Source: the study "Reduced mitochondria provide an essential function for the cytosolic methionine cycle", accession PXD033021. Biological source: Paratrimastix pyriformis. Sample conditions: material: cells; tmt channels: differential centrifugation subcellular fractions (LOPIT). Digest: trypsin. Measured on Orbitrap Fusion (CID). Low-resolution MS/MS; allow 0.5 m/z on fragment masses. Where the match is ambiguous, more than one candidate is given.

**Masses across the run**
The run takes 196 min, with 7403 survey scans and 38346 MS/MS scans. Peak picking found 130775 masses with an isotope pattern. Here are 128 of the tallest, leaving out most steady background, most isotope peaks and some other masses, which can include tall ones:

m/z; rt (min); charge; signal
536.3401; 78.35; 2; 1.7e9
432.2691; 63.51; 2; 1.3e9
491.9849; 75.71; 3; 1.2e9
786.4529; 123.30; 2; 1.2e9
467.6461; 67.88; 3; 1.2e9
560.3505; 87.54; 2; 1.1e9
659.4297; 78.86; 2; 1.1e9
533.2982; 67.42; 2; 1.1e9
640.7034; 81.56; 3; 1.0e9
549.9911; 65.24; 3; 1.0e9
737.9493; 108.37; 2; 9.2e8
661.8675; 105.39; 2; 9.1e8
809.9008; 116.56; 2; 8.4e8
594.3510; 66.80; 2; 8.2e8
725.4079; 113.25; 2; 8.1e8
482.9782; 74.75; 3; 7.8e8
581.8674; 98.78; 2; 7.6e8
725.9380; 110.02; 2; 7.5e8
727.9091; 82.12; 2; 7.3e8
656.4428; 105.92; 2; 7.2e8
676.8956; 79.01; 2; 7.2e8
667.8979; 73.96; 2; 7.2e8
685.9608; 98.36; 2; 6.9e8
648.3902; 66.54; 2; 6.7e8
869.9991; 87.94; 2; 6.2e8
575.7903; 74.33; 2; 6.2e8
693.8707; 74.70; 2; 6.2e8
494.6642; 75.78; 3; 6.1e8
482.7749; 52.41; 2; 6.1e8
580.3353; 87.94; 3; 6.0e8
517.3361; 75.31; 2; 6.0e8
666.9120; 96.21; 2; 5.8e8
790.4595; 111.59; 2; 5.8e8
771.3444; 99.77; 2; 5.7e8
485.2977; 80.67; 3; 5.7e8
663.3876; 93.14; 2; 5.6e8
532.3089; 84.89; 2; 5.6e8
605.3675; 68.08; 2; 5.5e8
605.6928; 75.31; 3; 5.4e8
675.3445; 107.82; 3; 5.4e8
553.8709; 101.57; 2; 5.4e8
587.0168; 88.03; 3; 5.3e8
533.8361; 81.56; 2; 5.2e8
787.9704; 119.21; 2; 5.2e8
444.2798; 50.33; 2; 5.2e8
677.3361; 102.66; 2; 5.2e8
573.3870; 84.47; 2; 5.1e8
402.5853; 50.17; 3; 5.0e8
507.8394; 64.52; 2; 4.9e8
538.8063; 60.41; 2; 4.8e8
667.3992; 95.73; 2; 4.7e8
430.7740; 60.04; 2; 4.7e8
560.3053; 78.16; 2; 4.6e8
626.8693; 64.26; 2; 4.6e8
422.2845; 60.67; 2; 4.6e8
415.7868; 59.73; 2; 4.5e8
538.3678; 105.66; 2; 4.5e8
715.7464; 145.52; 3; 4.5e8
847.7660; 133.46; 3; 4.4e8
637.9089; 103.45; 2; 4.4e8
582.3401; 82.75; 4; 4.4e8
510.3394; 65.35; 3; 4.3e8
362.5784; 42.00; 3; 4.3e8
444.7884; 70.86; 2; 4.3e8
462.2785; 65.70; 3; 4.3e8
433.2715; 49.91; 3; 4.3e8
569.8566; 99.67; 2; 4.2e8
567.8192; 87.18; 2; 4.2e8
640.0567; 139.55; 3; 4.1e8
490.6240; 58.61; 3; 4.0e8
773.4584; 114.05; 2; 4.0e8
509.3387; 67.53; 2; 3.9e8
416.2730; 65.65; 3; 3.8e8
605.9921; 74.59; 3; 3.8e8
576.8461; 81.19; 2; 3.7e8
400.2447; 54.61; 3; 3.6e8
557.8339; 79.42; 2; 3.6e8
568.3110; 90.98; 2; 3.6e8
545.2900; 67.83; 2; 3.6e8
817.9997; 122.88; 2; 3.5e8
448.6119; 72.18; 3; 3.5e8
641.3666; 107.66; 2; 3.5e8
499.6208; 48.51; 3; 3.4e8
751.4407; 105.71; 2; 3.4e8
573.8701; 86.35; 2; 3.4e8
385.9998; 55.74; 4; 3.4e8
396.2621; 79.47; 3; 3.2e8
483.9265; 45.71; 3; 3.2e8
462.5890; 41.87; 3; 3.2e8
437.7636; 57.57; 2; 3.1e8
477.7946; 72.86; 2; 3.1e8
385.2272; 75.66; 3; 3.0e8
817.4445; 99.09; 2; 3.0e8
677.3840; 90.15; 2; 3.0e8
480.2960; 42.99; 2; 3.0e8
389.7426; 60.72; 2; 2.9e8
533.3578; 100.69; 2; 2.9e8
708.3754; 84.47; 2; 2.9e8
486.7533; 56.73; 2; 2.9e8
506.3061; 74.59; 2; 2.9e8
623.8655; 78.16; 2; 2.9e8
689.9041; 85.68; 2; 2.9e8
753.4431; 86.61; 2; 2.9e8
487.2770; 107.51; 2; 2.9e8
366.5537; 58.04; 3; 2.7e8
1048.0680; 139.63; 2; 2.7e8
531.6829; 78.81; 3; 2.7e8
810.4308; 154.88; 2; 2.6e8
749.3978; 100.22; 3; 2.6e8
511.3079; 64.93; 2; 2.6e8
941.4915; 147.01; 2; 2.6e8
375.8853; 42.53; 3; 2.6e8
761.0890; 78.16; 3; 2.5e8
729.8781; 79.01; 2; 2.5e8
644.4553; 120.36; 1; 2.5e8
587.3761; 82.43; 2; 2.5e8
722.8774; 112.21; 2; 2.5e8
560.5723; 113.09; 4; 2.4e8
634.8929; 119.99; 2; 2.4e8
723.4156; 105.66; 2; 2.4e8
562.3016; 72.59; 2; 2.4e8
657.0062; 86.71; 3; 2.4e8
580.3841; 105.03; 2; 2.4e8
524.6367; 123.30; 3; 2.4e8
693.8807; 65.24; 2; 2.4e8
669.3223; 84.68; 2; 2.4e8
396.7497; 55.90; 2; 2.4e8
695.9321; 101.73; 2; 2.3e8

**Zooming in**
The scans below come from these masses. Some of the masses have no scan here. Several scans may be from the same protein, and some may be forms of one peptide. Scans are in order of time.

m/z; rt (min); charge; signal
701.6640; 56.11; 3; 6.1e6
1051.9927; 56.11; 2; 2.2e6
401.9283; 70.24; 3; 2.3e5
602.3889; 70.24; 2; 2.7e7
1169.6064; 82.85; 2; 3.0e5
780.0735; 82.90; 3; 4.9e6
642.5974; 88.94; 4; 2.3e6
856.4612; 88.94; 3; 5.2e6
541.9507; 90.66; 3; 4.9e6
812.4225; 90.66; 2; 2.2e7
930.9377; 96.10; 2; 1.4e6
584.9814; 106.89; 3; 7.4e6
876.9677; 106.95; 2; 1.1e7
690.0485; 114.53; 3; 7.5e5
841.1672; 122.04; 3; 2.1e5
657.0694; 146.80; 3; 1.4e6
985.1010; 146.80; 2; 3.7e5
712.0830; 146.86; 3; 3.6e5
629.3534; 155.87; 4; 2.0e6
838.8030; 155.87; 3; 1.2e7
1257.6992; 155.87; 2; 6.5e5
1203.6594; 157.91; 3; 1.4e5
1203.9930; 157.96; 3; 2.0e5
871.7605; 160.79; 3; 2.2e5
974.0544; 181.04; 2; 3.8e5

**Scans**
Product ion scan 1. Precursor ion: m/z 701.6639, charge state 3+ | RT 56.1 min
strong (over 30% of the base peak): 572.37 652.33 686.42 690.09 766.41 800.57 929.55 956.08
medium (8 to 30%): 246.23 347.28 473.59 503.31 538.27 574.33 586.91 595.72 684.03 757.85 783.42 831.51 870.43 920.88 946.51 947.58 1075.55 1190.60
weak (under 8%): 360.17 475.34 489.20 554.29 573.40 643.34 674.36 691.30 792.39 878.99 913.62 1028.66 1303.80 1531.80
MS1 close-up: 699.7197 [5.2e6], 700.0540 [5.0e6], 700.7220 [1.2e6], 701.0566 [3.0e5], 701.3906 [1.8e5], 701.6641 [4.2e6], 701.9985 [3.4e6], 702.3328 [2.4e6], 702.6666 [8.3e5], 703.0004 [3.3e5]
Assignment: (+229.16)-SADAQEDEDLNNPQTAR
How sure: very strong, 99%
From: Narbonolide/10-deoxymethynolide synthase PikA1 (PAPYR_8948, A0ABQ8U9J5)
Fragment annotation: y2 +AR (246.23), y3 +T (347.28), y5 +PQ (572.37), y6 +N (686.42), y7 +N (800.57), y8 +L (913.62), y9 +D (1028.66), b3 +(+229.16)-SAD (503.31), b4 +A (574.33), b6 +QE (831.51), b7 +D (946.51), b8 +E (1075.55), b8 2+ (538.27), b9 +D (1190.60), b9 2+ (595.72), b10 +L (1303.80), b10 2+ (652.33), b12 +NN (1531.80), b12 2+ (766.41), b14 2+ +PQ (878.99), b15 2+ +T (929.55), y5-H2O (554.29), y7-NH3 (783.42), b9-H2O 2+ (586.91), b10-H2O 2+ (643.34), b16-H2O 2+ (956.08), a2 (360.17), a5 (674.36), b15-H2O 2+ or b15-NH3 2+ (920.88), y5 isotope (573.40)

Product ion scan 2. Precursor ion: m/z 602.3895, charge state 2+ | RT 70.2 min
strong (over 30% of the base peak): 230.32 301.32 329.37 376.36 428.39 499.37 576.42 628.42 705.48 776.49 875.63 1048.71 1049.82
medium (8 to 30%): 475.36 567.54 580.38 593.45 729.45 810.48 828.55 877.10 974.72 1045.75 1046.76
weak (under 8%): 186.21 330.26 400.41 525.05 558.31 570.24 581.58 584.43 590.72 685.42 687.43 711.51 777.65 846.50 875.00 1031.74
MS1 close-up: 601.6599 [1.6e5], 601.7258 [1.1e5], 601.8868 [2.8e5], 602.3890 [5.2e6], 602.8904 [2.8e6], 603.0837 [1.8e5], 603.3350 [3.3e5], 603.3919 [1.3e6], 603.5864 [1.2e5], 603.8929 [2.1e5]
Assignment: (+229.16)-VVAETVK(+229.16)
How sure: very strong, 99%
From: Narbonolide/10-deoxymethynolide synthase PikA1 (PAPYR_8948, A0ABQ8U9J5)
Fragment annotation: y1 +K(+229.16) (376.36), y2 +V (475.36), y3 +T (576.42), y4 +E (705.48), y5 +A (776.49), y6 +V (875.63), b1 +(+229.16)-V (329.37), b2 +V (428.39), b3 +A (499.37), b4 +E (628.42), b5 +T (729.45), b6 +V (828.55), y4-H2O (687.43), b5-H2O (711.51), b6-H2O (810.48), a1 (301.32), a2 (400.41), p-H2O 2+ (593.45), y5 isotope (777.65)

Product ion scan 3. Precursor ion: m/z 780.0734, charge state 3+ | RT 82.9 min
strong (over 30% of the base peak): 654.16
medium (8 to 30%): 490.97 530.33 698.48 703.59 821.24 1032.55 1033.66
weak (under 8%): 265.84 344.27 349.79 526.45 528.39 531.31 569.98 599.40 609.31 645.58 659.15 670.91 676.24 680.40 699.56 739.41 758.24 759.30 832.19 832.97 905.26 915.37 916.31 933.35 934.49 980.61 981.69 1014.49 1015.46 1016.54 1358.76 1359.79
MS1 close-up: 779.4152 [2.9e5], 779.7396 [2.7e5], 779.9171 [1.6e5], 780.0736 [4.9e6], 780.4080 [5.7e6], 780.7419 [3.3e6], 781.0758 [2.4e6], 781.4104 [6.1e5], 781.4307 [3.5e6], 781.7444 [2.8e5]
Assignment: NSGSC(+57.02)AVVSAVPASAPNAPAPGK(+229.16)
How sure: strong, 90%
From: Narbonolide/10-deoxymethynolide synthase PikA1 (PAPYR_8948, A0ABQ8U9J5)
Fragment annotation: y3 +PGK(+229.16) (530.33), y3 2+ (265.84), y5 +PA (698.48), y5 2+ (349.79), y8 +PNA (980.61), y8 2+ (490.97), y9 2+ +A (526.45), y12 2+ +PAS (654.16), y13 2+ +V (703.59), y14 2+ +A (739.41), y16 2+ +VS (832.19), b7 (676.24), b10 +VSA (933.35), b11 +V (1032.55), b15 (1358.76), b18 2+ +PNA (821.24), b11-H2O (1014.49), b11-NH3 (1015.46), b15-H2O 2+ (670.91), y3 isotope (531.31), y5 isotope (699.56), y8 isotope (981.69), b11-NH3 isotope (1016.54), b15 isotope (1359.79)

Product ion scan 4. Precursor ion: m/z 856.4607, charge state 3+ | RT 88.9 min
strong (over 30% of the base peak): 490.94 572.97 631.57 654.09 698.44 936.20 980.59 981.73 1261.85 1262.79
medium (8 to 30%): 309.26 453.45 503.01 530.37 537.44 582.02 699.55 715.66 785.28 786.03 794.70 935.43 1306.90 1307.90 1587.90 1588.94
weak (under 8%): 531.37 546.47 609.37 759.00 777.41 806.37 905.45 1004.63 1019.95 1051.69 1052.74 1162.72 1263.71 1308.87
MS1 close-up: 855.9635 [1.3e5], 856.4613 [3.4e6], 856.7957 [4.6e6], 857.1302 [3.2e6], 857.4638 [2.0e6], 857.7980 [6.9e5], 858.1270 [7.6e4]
Compared with scan 3, the neutral mass is about 229.16 Da heavier. The peaks in common include scan 3's y3, y5, y8, y8 2+ and y12 2+. Shifted by that mass, divided by the ion's charge: scan 3's b7 to 905.45, b10 to 1162.72, b11 to 1261.85, b15 to 1587.90, b18 2+ to 935.43.
Assignment: (+229.16)-NSGSC(+57.02)AVVSAVPASAPNAPAPGK(+229.16)
How sure: strong, 90%
From: Narbonolide/10-deoxymethynolide synthase PikA1 (PAPYR_8948, A0ABQ8U9J5)
Fragment annotation: y3 +PGK(+229.16) (530.37), y5 +PA (698.44), y8 +PNA (980.59), y8 2+ (490.94), y9 +A (1051.69), y12 +PAS (1306.90), y12 2+ (654.09), b6 (806.37), b7 +V (905.45), b7 2+ (453.45), b8 +V (1004.63), b8 2+ (503.01), b9 2+ +S (546.47), b10 +A (1162.72), b10 2+ (582.02), b11 +V (1261.85), b11 2+ (631.57), b13 2+ +PA (715.66), b14 2+ +S (759.00), b15 +A (1587.90), b15 2+ (794.70), b18 2+ +PNA (935.43), b20 2+ +PA (1019.95), b15-H2O 2+ (785.28), y3 isotope (531.37), y5 isotope (699.55), y8 isotope (981.73), y9 isotope (1052.74), b11 isotope (1262.79), y12 isotope (1307.90), b15 isotope (1588.94)

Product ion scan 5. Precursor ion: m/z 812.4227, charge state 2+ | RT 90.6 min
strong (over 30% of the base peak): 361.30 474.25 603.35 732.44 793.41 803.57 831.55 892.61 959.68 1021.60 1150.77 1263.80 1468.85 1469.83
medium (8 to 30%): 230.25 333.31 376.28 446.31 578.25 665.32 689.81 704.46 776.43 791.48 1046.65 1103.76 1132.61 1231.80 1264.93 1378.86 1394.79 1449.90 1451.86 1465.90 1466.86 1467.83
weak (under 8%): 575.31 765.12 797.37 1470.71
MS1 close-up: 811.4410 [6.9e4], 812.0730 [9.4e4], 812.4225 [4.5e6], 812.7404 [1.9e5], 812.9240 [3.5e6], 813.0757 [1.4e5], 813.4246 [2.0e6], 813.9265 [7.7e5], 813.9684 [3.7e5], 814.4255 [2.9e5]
Assignment: (+229.16)-MIEEVQSGQFAR
How sure: very strong, 99%
From: Narbonolide/10-deoxymethynolide synthase PikA1 (PAPYR_8948, A0ABQ8U9J5)
Fragment annotation: y5 (578.25), y6 +S (665.32), y7 +Q (793.41), y8 +V (892.61), y9 +E (1021.60), y10 +E (1150.77), y11 +I (1263.80), b1 +(+229.16)-M (361.30), b2 +I (474.25), b3 +E (603.35), b4 +E (732.44), b5 +V (831.55), b6 +Q (959.68), b7 +S (1046.65), b8 +G (1103.76), b9 +Q (1231.80), b10 +F (1378.86), b11 +A (1449.90), y3-NH3 (376.28), y7-NH3 (776.43), y10-H2O (1132.61), a2 (446.31), a3 (575.31), a4 (704.46), a1 or y6 2+ (333.31), p-H2O 2+ (803.57), y11 isotope (1264.93)

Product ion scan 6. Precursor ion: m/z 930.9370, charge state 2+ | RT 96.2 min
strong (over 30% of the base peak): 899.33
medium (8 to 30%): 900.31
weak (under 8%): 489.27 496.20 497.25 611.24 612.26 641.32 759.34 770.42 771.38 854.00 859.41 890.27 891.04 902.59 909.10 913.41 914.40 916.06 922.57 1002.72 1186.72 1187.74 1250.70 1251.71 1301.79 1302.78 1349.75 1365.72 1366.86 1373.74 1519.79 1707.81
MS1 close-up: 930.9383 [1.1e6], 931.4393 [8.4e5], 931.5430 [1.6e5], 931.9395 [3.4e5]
Assignment: (+229.16)-LGLQEM(+15.99)SMDDSYAR
How sure: weak, 55%
Alternatives: (+229.16)-LGLQEMSM(+15.99)DDSYAR [very weak, 35%]
From: Narbonolide/10-deoxymethynolide synthase PikA1 (PAPYR_8948, A0ABQ8U9J5)
Fragment annotation for the leading candidate: y4 (496.20), y5 +D (611.24), b5 (770.42), b6-H2O (899.33), y4 isotope (497.25), y5 isotope (612.26), b6-H2O isotope (900.31)

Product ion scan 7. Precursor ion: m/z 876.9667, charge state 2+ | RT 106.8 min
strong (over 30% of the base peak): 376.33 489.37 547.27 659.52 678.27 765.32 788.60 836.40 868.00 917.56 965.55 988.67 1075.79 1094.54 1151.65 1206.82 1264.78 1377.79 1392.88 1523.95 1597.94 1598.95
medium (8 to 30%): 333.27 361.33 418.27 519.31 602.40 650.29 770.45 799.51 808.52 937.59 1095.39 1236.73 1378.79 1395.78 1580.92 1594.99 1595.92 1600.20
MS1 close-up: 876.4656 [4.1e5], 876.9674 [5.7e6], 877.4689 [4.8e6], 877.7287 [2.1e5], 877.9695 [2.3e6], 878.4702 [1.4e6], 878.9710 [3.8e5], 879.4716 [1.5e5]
Assignment: (+229.16)-MGEMSAEEGLLK(+229.16)
How sure: very strong, 99%
From: Narbonolide/10-deoxymethynolide synthase PikA1 (PAPYR_8948, A0ABQ8U9J5)
Fragment annotation: y1 +K(+229.16) (376.33), y2 +L (489.37), y3 +L (602.40), y4 +G (659.52), y5 +E (788.60), y6 +E (917.56), y7 +A (988.67), y8 +S (1075.79), y9 +M (1206.82), y11 +GE (1392.88), b1 +(+229.16)-M (361.33), b2 +G (418.27), b3 +E (547.27), b4 +M (678.27), b5 +S (765.32), b6 +A (836.40), b7 +E (965.55), b8 +E (1094.54), b9 +G (1151.65), b10 +L (1264.78), b11 +L (1377.79), y5-H2O (770.45), a1 (333.27), a3 (519.31), a4 (650.29), a6 (808.52), a7 (937.59), a10 (1236.73), p-H2O 2+ (868.00), b8 isotope (1095.39), b11 isotope (1378.79)

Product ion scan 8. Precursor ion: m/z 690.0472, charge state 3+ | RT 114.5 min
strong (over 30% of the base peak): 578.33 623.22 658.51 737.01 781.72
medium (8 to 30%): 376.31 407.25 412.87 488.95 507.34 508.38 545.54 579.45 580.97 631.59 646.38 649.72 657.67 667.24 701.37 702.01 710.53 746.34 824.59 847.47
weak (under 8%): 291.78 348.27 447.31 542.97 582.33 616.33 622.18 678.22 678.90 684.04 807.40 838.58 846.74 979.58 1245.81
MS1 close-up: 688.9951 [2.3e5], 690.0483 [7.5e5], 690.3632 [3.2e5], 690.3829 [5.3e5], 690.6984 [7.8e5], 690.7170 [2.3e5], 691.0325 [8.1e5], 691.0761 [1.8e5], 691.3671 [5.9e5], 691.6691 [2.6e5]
Assignment: (+229.16)-VAFEHYIATASAAMK(+229.16)
How sure: very strong, 99%
From: Narbonolide/10-deoxymethynolide synthase PikA1 (PAPYR_8948, A0ABQ8U9J5)
Fragment annotation: y1 +K(+229.16) (376.31), y2 +M (507.34), y3 +A (578.33), y6 +ASA (807.40), y8 +AT (979.58), b5 2+ (407.25), b6 2+ +Y (488.95), b7 2+ +I (545.54), b9 2+ +AT (631.59), b10 2+ +A (667.24), b11 2+ +S (710.53), b12 2+ +A (746.34), b13 2+ +A (781.72), b11-H2O 2+ (701.37), b12-H2O 2+ (737.01), b8 2+ or y14 3+ (580.97), p-H2O 3+ (684.04), y2 isotope (508.38), y3 isotope (579.45)

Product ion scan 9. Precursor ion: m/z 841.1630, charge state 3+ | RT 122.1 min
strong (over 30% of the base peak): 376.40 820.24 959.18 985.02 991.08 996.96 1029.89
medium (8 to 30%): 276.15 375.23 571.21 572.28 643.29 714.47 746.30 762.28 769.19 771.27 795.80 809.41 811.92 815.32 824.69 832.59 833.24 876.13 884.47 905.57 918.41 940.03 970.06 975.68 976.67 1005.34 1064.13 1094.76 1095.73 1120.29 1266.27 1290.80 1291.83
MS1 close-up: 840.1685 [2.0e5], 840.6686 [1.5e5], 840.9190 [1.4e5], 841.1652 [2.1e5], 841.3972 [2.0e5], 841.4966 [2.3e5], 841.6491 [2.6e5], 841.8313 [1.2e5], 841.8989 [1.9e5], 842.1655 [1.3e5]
Assignment: (+229.16)-YW(+3.99)IQPAGGLAHPLLGAAPVK(+229.16)
How sure: moderate, 80%
From: Narbonolide/10-deoxymethynolide synthase PikA1 (PAPYR_8948, A0ABQ8U9J5), if the peptide is right
Fragment annotation: y1 +K(+229.16) (376.40), y3 +PV (572.28), y4 +A (643.29), y5 +A (714.47), y6 +G (771.27), y7 +L (884.47), y9 +PL (1094.76), y18 2+ (970.06), b4 (824.69), b10 (1290.80), b14 2+ (876.13), b16 2+ +GA (940.03), b17 2+ +A (975.68), y9 isotope (1095.73)

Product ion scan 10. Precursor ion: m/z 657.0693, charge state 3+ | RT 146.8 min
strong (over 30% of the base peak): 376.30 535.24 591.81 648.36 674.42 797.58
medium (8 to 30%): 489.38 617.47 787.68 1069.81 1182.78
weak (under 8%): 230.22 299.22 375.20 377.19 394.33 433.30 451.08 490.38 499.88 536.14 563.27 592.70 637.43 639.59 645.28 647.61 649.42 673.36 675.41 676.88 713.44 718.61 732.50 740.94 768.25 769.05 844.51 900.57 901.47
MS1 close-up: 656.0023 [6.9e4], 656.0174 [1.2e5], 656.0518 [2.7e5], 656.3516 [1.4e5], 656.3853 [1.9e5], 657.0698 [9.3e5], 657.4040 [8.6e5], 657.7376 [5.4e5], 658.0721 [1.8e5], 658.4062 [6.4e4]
Assignment: (+229.16)-LLGEAMGPALIGQLK(+229.16)
How sure: very strong, 99%
From: Narbonolide/10-deoxymethynolide synthase PikA1 (PAPYR_8948, A0ABQ8U9J5)
Fragment annotation: y1 +K(+229.16) (376.30), y2 +L (489.38), y3 +Q (617.47), y4 +G (674.42), y5 +I (787.68), y5 2+ (394.33), b5 (713.44), b6 +M (844.51), b7 +G (901.47), b8 2+ +P (499.88), b9 +A (1069.81), b10 +L (1182.78), b10 2+ (591.81), b11 2+ +I (648.36), b12 2+ +G (676.88), b13 2+ +Q (740.94), b14 2+ +L (797.58), b11-H2O 2+ (639.59), b9 2+ or y8 2+ (535.24), y1 isotope (377.19), y2 isotope (490.38), y4 isotope (675.41)

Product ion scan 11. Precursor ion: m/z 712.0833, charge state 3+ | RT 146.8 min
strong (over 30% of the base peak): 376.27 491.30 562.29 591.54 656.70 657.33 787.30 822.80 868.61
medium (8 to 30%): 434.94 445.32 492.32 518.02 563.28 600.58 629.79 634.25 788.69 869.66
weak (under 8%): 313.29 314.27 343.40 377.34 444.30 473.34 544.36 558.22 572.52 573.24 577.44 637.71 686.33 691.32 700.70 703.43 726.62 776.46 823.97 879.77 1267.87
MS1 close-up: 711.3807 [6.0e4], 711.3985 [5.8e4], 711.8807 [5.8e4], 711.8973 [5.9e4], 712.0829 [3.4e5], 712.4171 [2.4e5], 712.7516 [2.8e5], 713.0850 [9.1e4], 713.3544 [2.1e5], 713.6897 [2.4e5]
Assignment: (+229.16)-LTPGQAAPSFLIFADK(+229.16)
How sure: very strong, 99%
From: Narbonolide/10-deoxymethynolide synthase PikA1 (PAPYR_8948, A0ABQ8U9J5)
Fragment annotation: y1 +K(+229.16) (376.27), y2 +D (491.30), y3 +A (562.29), y9 2+ (634.25), b1 +(+229.16)-L (343.40), b2 +T (444.30), b5 +PGQ (726.62), b7 +AA (868.61), b7 2+ (434.94), b10 2+ +PSF (600.58), b11 2+ +L (657.33), b13 2+ +IF (787.30), b14 2+ +A (822.80), y2-H2O (473.34), y3-H2O (544.36), y4-H2O (691.32), y13-H2O 2+ (788.69), b9-H2O 2+ (518.02), b10-H2O 2+ (591.54), y1 isotope (377.34), y2 isotope (492.32), y3 isotope (563.28), b7 isotope (869.66)

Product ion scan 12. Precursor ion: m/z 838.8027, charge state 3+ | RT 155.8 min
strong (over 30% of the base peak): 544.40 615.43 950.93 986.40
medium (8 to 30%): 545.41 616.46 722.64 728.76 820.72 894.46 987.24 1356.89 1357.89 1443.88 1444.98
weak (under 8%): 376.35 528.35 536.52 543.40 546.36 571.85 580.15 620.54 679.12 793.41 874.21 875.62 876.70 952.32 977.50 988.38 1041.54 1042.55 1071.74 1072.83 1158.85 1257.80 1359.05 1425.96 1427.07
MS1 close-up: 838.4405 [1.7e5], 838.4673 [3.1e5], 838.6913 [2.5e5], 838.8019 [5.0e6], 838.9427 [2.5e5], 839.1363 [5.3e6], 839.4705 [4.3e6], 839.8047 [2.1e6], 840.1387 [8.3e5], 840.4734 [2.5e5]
Assignment: (+229.16)-DVVSYTFTDVSPVFLAPAK(+229.16)
How sure: very strong, 99%
From: Narbonolide/10-deoxymethynolide synthase PikA1 (PAPYR_8948, A0ABQ8U9J5)
Fragment annotation: y1 +K(+229.16) (376.35), y3 +PA (544.40), y4 +A (615.43), y6 +FL (875.62), y8 +PV (1071.74), y8 2+ (536.52), y9 +S (1158.85), y9 2+ (580.15), b3 +(+229.16)-DVV (543.40), b5 +SY (793.41), b6 +T (894.46), b7 +F (1041.54), b10 +TDV (1356.89), b10 2+ (679.12), b11 +S (1443.88), b11 2+ (722.64), b13 2+ +PV (820.72), b15 2+ +FL (950.93), b16 2+ or y16 2+ (986.40), y3 isotope (545.41), y4 isotope (616.46), b7 isotope (1042.55), y8 isotope (1072.83), b11 isotope (1444.98)

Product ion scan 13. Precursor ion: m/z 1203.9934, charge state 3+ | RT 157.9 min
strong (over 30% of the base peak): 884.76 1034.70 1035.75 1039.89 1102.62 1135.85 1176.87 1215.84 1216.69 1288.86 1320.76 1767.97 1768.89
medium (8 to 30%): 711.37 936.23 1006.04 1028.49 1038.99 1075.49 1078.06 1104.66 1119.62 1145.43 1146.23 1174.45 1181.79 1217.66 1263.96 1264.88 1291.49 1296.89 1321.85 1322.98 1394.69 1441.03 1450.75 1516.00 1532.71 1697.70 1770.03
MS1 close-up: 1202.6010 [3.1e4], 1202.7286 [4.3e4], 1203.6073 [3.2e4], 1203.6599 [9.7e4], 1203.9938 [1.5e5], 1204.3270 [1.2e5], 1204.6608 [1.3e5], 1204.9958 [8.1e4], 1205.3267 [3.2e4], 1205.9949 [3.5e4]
Assignment: (+229.16)-GAQVVEC(+57.02)ELPAGQQAPLVVLGQTPLLGM(+15.99)MK(+229.16) picked at isotope +1
How sure: moderate, 70%
Alternatives: (+229.16)-GAQVVEC(+57.02)ELPAGQQ(+0.98)APLVVLGQTPLLGM(+15.99)MK(+229.16) [very weak, 5%]; (+229.16)-GAQVVEC(+57.02)ELPAGQ(+0.98)QAPLVVLGQTPLLGM(+15.99)MK(+229.16) [very weak, 5%]; (+229.16)-GAQVVEC(+57.02)ELPAGQQ(+0.98)APLVVLGQTPLLGMM(+15.99)K(+229.16) [very weak, 5%]
From: Narbonolide/10-deoxymethynolide synthase PikA1 (PAPYR_8948, A0ABQ8U9J5)
Fragment annotation for the leading candidate: y4 (711.37), y7 +PLL (1034.70), y8 +T (1135.85), y9 +Q (1263.96), y10 +G (1320.76), y12 +VL (1532.71), b8 (1102.62), b9 +L (1215.84), b15 (1767.97), b15 2+ (884.76), b18 2+ +PLV (1038.99), b20 2+ +VL (1145.43), y12-NH3 (1516.00), b26-H2O 2+ or b12 (1441.03), y7 isotope (1035.75), b9 isotope (1216.69), y10 isotope (1321.85), b15 isotope (1768.89)

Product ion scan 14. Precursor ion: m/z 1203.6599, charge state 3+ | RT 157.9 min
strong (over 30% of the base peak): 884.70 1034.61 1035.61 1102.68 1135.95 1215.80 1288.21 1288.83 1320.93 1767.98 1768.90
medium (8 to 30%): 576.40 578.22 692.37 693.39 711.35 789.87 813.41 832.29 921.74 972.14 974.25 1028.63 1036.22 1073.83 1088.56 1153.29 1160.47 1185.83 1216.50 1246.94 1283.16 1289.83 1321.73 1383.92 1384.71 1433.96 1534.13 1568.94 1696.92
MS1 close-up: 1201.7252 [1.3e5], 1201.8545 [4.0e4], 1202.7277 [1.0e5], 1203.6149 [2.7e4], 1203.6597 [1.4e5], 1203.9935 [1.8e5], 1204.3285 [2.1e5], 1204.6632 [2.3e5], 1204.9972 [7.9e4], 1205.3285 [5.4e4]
Assignment: (+229.16)-GAQVVEC(+57.02)ELPAGQQAPLVVLGQTPLLGM(+15.99)MK(+229.16)
How sure: weak, 50%
Alternatives: (+229.16)-GAQVVEC(+57.02)ELPAGQQAPLVVLGQTPLLGMM(+15.99)K(+229.16) [very weak, 35%]
From: Narbonolide/10-deoxymethynolide synthase PikA1 (PAPYR_8948, A0ABQ8U9J5)
Fragment annotation for the leading candidate: y4 (711.35), y7 +PLL (1034.61), y8 +T (1135.95), y10 +GQ (1320.93), y11 +L (1433.96), y15 2+ (921.74), b6 (813.41), b8 +C(+57.02)E (1102.68), b9 +L (1215.80), b11 +PA (1383.92), b13 +GQ (1568.94), b14 +Q (1696.92), b15 +A (1767.98), b15 2+ (884.70), b19 2+ (1088.56), b23 2+ (1288.21), y4-H2O (693.39), y7 isotope (1035.61), y10 isotope (1321.73), b15 isotope (1768.90)

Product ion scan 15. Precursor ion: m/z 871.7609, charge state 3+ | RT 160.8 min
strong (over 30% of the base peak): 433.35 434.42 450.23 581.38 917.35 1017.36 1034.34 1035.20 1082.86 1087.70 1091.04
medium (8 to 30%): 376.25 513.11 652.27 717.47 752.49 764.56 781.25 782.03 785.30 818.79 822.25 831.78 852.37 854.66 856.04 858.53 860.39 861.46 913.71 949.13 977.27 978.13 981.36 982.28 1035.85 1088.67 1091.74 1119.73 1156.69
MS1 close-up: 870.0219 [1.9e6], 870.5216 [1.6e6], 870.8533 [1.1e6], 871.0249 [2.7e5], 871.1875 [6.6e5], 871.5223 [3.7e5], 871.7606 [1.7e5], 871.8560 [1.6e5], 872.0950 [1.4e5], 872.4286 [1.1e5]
Assignment: (+229.16)-WTITEAGVSC(+57.02)DLAQAEAMFQR
How sure: strong, 90%
From: Narbonolide/10-deoxymethynolide synthase PikA1 (PAPYR_8948, A0ABQ8U9J5)
Fragment annotation: y3 +FQR (450.23), y4 +M (581.38), y5 +A (652.27), y6 +E (781.25), y7 +A (852.37), b5 (860.39), b8 +AGV (1087.70), b15 2+ (917.35), b16 2+ +E (981.36), b17 2+ +A (1017.36), b18 2+ +M (1082.86), b8 isotope (1088.67)

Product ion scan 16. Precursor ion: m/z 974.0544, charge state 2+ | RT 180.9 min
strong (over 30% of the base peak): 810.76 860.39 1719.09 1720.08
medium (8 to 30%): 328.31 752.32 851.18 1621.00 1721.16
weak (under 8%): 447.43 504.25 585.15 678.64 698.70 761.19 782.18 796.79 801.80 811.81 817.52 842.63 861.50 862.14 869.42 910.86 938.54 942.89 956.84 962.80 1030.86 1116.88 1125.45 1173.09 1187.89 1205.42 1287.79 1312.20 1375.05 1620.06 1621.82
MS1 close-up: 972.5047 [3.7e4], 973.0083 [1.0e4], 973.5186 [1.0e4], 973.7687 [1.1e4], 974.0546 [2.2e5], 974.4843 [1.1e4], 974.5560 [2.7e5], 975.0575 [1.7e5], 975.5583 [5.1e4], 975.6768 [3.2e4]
Assignment: (+229.16)-LLEIGGGTGGTTSFVVPL
How sure: strong, 85%
From: Narbonolide/10-deoxymethynolide synthase PikA1 (PAPYR_8948, A0ABQ8U9J5)
Fragment annotation: y3 +VPL (328.31), b4 (698.70), b15 (1620.06), b16 +V (1719.09)

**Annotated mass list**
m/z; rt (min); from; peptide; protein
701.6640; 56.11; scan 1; (+229.16)-SADAQEDEDLNNPQTAR; Narbonolide/10-deoxymethynolide synthase PikA1 (A0ABQ8U9J5)
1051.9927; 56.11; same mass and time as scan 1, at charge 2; (+229.16)-SADAQEDEDLNNPQTAR; Narbonolide/10-deoxymethynolide synthase PikA1 (A0ABQ8U9J5)
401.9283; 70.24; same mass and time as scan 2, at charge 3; (+229.16)-VVAETVK(+229.16); Narbonolide/10-deoxymethynolide synthase PikA1 (A0ABQ8U9J5)
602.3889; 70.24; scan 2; (+229.16)-VVAETVK(+229.16); Narbonolide/10-deoxymethynolide synthase PikA1 (A0ABQ8U9J5)
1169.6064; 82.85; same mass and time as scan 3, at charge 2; NSGSC(+57.02)AVVSAVPASAPNAPAPGK(+229.16); Narbonolide/10-deoxymethynolide synthase PikA1 (A0ABQ8U9J5)
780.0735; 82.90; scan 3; NSGSC(+57.02)AVVSAVPASAPNAPAPGK(+229.16); Narbonolide/10-deoxymethynolide synthase PikA1 (A0ABQ8U9J5)
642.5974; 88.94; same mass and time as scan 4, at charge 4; (+229.16)-NSGSC(+57.02)AVVSAVPASAPNAPAPGK(+229.16); Narbonolide/10-deoxymethynolide synthase PikA1 (A0ABQ8U9J5)
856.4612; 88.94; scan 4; (+229.16)-NSGSC(+57.02)AVVSAVPASAPNAPAPGK(+229.16); Narbonolide/10-deoxymethynolide synthase PikA1 (A0ABQ8U9J5)
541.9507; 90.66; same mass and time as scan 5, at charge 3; (+229.16)-MIEEVQSGQFAR; Narbonolide/10-deoxymethynolide synthase PikA1 (A0ABQ8U9J5)
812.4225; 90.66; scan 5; (+229.16)-MIEEVQSGQFAR; Narbonolide/10-deoxymethynolide synthase PikA1 (A0ABQ8U9J5)
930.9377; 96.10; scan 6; (+229.16)-LGLQEM(+15.99)SMDDSYAR (site uncertain); Narbonolide/10-deoxymethynolide synthase PikA1 (A0ABQ8U9J5)
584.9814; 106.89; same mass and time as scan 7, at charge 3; (+229.16)-MGEMSAEEGLLK(+229.16); Narbonolide/10-deoxymethynolide synthase PikA1 (A0ABQ8U9J5)
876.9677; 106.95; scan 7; (+229.16)-MGEMSAEEGLLK(+229.16); Narbonolide/10-deoxymethynolide synthase PikA1 (A0ABQ8U9J5)
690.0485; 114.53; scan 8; (+229.16)-VAFEHYIATASAAMK(+229.16); Narbonolide/10-deoxymethynolide synthase PikA1 (A0ABQ8U9J5)
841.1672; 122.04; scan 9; (+229.16)-YW(+3.99)IQPAGGLAHPLLGAAPVK(+229.16) (uncertain); Narbonolide/10-deoxymethynolide synthase PikA1 (A0ABQ8U9J5), if the peptide is right
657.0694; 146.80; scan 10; (+229.16)-LLGEAMGPALIGQLK(+229.16); Narbonolide/10-deoxymethynolide synthase PikA1 (A0ABQ8U9J5)
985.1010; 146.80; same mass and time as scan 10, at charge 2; (+229.16)-LLGEAMGPALIGQLK(+229.16); Narbonolide/10-deoxymethynolide synthase PikA1 (A0ABQ8U9J5)
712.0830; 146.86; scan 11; (+229.16)-LTPGQAAPSFLIFADK(+229.16); Narbonolide/10-deoxymethynolide synthase PikA1 (A0ABQ8U9J5)
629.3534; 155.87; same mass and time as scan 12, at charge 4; (+229.16)-DVVSYTFTDVSPVFLAPAK(+229.16); Narbonolide/10-deoxymethynolide synthase PikA1 (A0ABQ8U9J5)
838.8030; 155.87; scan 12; (+229.16)-DVVSYTFTDVSPVFLAPAK(+229.16); Narbonolide/10-deoxymethynolide synthase PikA1 (A0ABQ8U9J5)
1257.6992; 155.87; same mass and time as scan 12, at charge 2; (+229.16)-DVVSYTFTDVSPVFLAPAK(+229.16); Narbonolide/10-deoxymethynolide synthase PikA1 (A0ABQ8U9J5)
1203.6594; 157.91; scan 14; (+229.16)-GAQVVEC(+57.02)ELPAGQQAPLVVLGQTPLLGM(+15.99)MK(+229.16) (site uncertain); Narbonolide/10-deoxymethynolide synthase PikA1 (A0ABQ8U9J5)
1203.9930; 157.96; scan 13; (+229.16)-GAQVVEC(+57.02)ELPAGQQAPLVVLGQTPLLGM(+15.99)MK(+229.16) picked at isotope +1 (modification uncertain); Narbonolide/10-deoxymethynolide synthase PikA1 (A0ABQ8U9J5)
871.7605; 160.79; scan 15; (+229.16)-WTITEAGVSC(+57.02)DLAQAEAMFQR; Narbonolide/10-deoxymethynolide synthase PikA1 (A0ABQ8U9J5)
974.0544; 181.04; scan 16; (+229.16)-LLEIGGGTGGTTSFVVPL; Narbonolide/10-deoxymethynolide synthase PikA1 (A0ABQ8U9J5)

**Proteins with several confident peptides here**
- Scans 1, 2, 3, 4, 5, 6, 7, 8, 10, 11, 12, 13, 14, 15 and 16: 13 peptides of Narbonolide/10-deoxymethynolide synthase PikA1 (PAPYR_8948, A0ABQ8U9J5). These scans cover residues 10353-10366, 10506-10520, 10535-10551, 10561-10572, 10662-10673, 10683-10703, 10767-10773, 10787-10804, 10813-10831, 10983-10998, 11020-11042, 11064-11078 and 11135-11164 of its 17079 residues. Scan 9 may belong here too.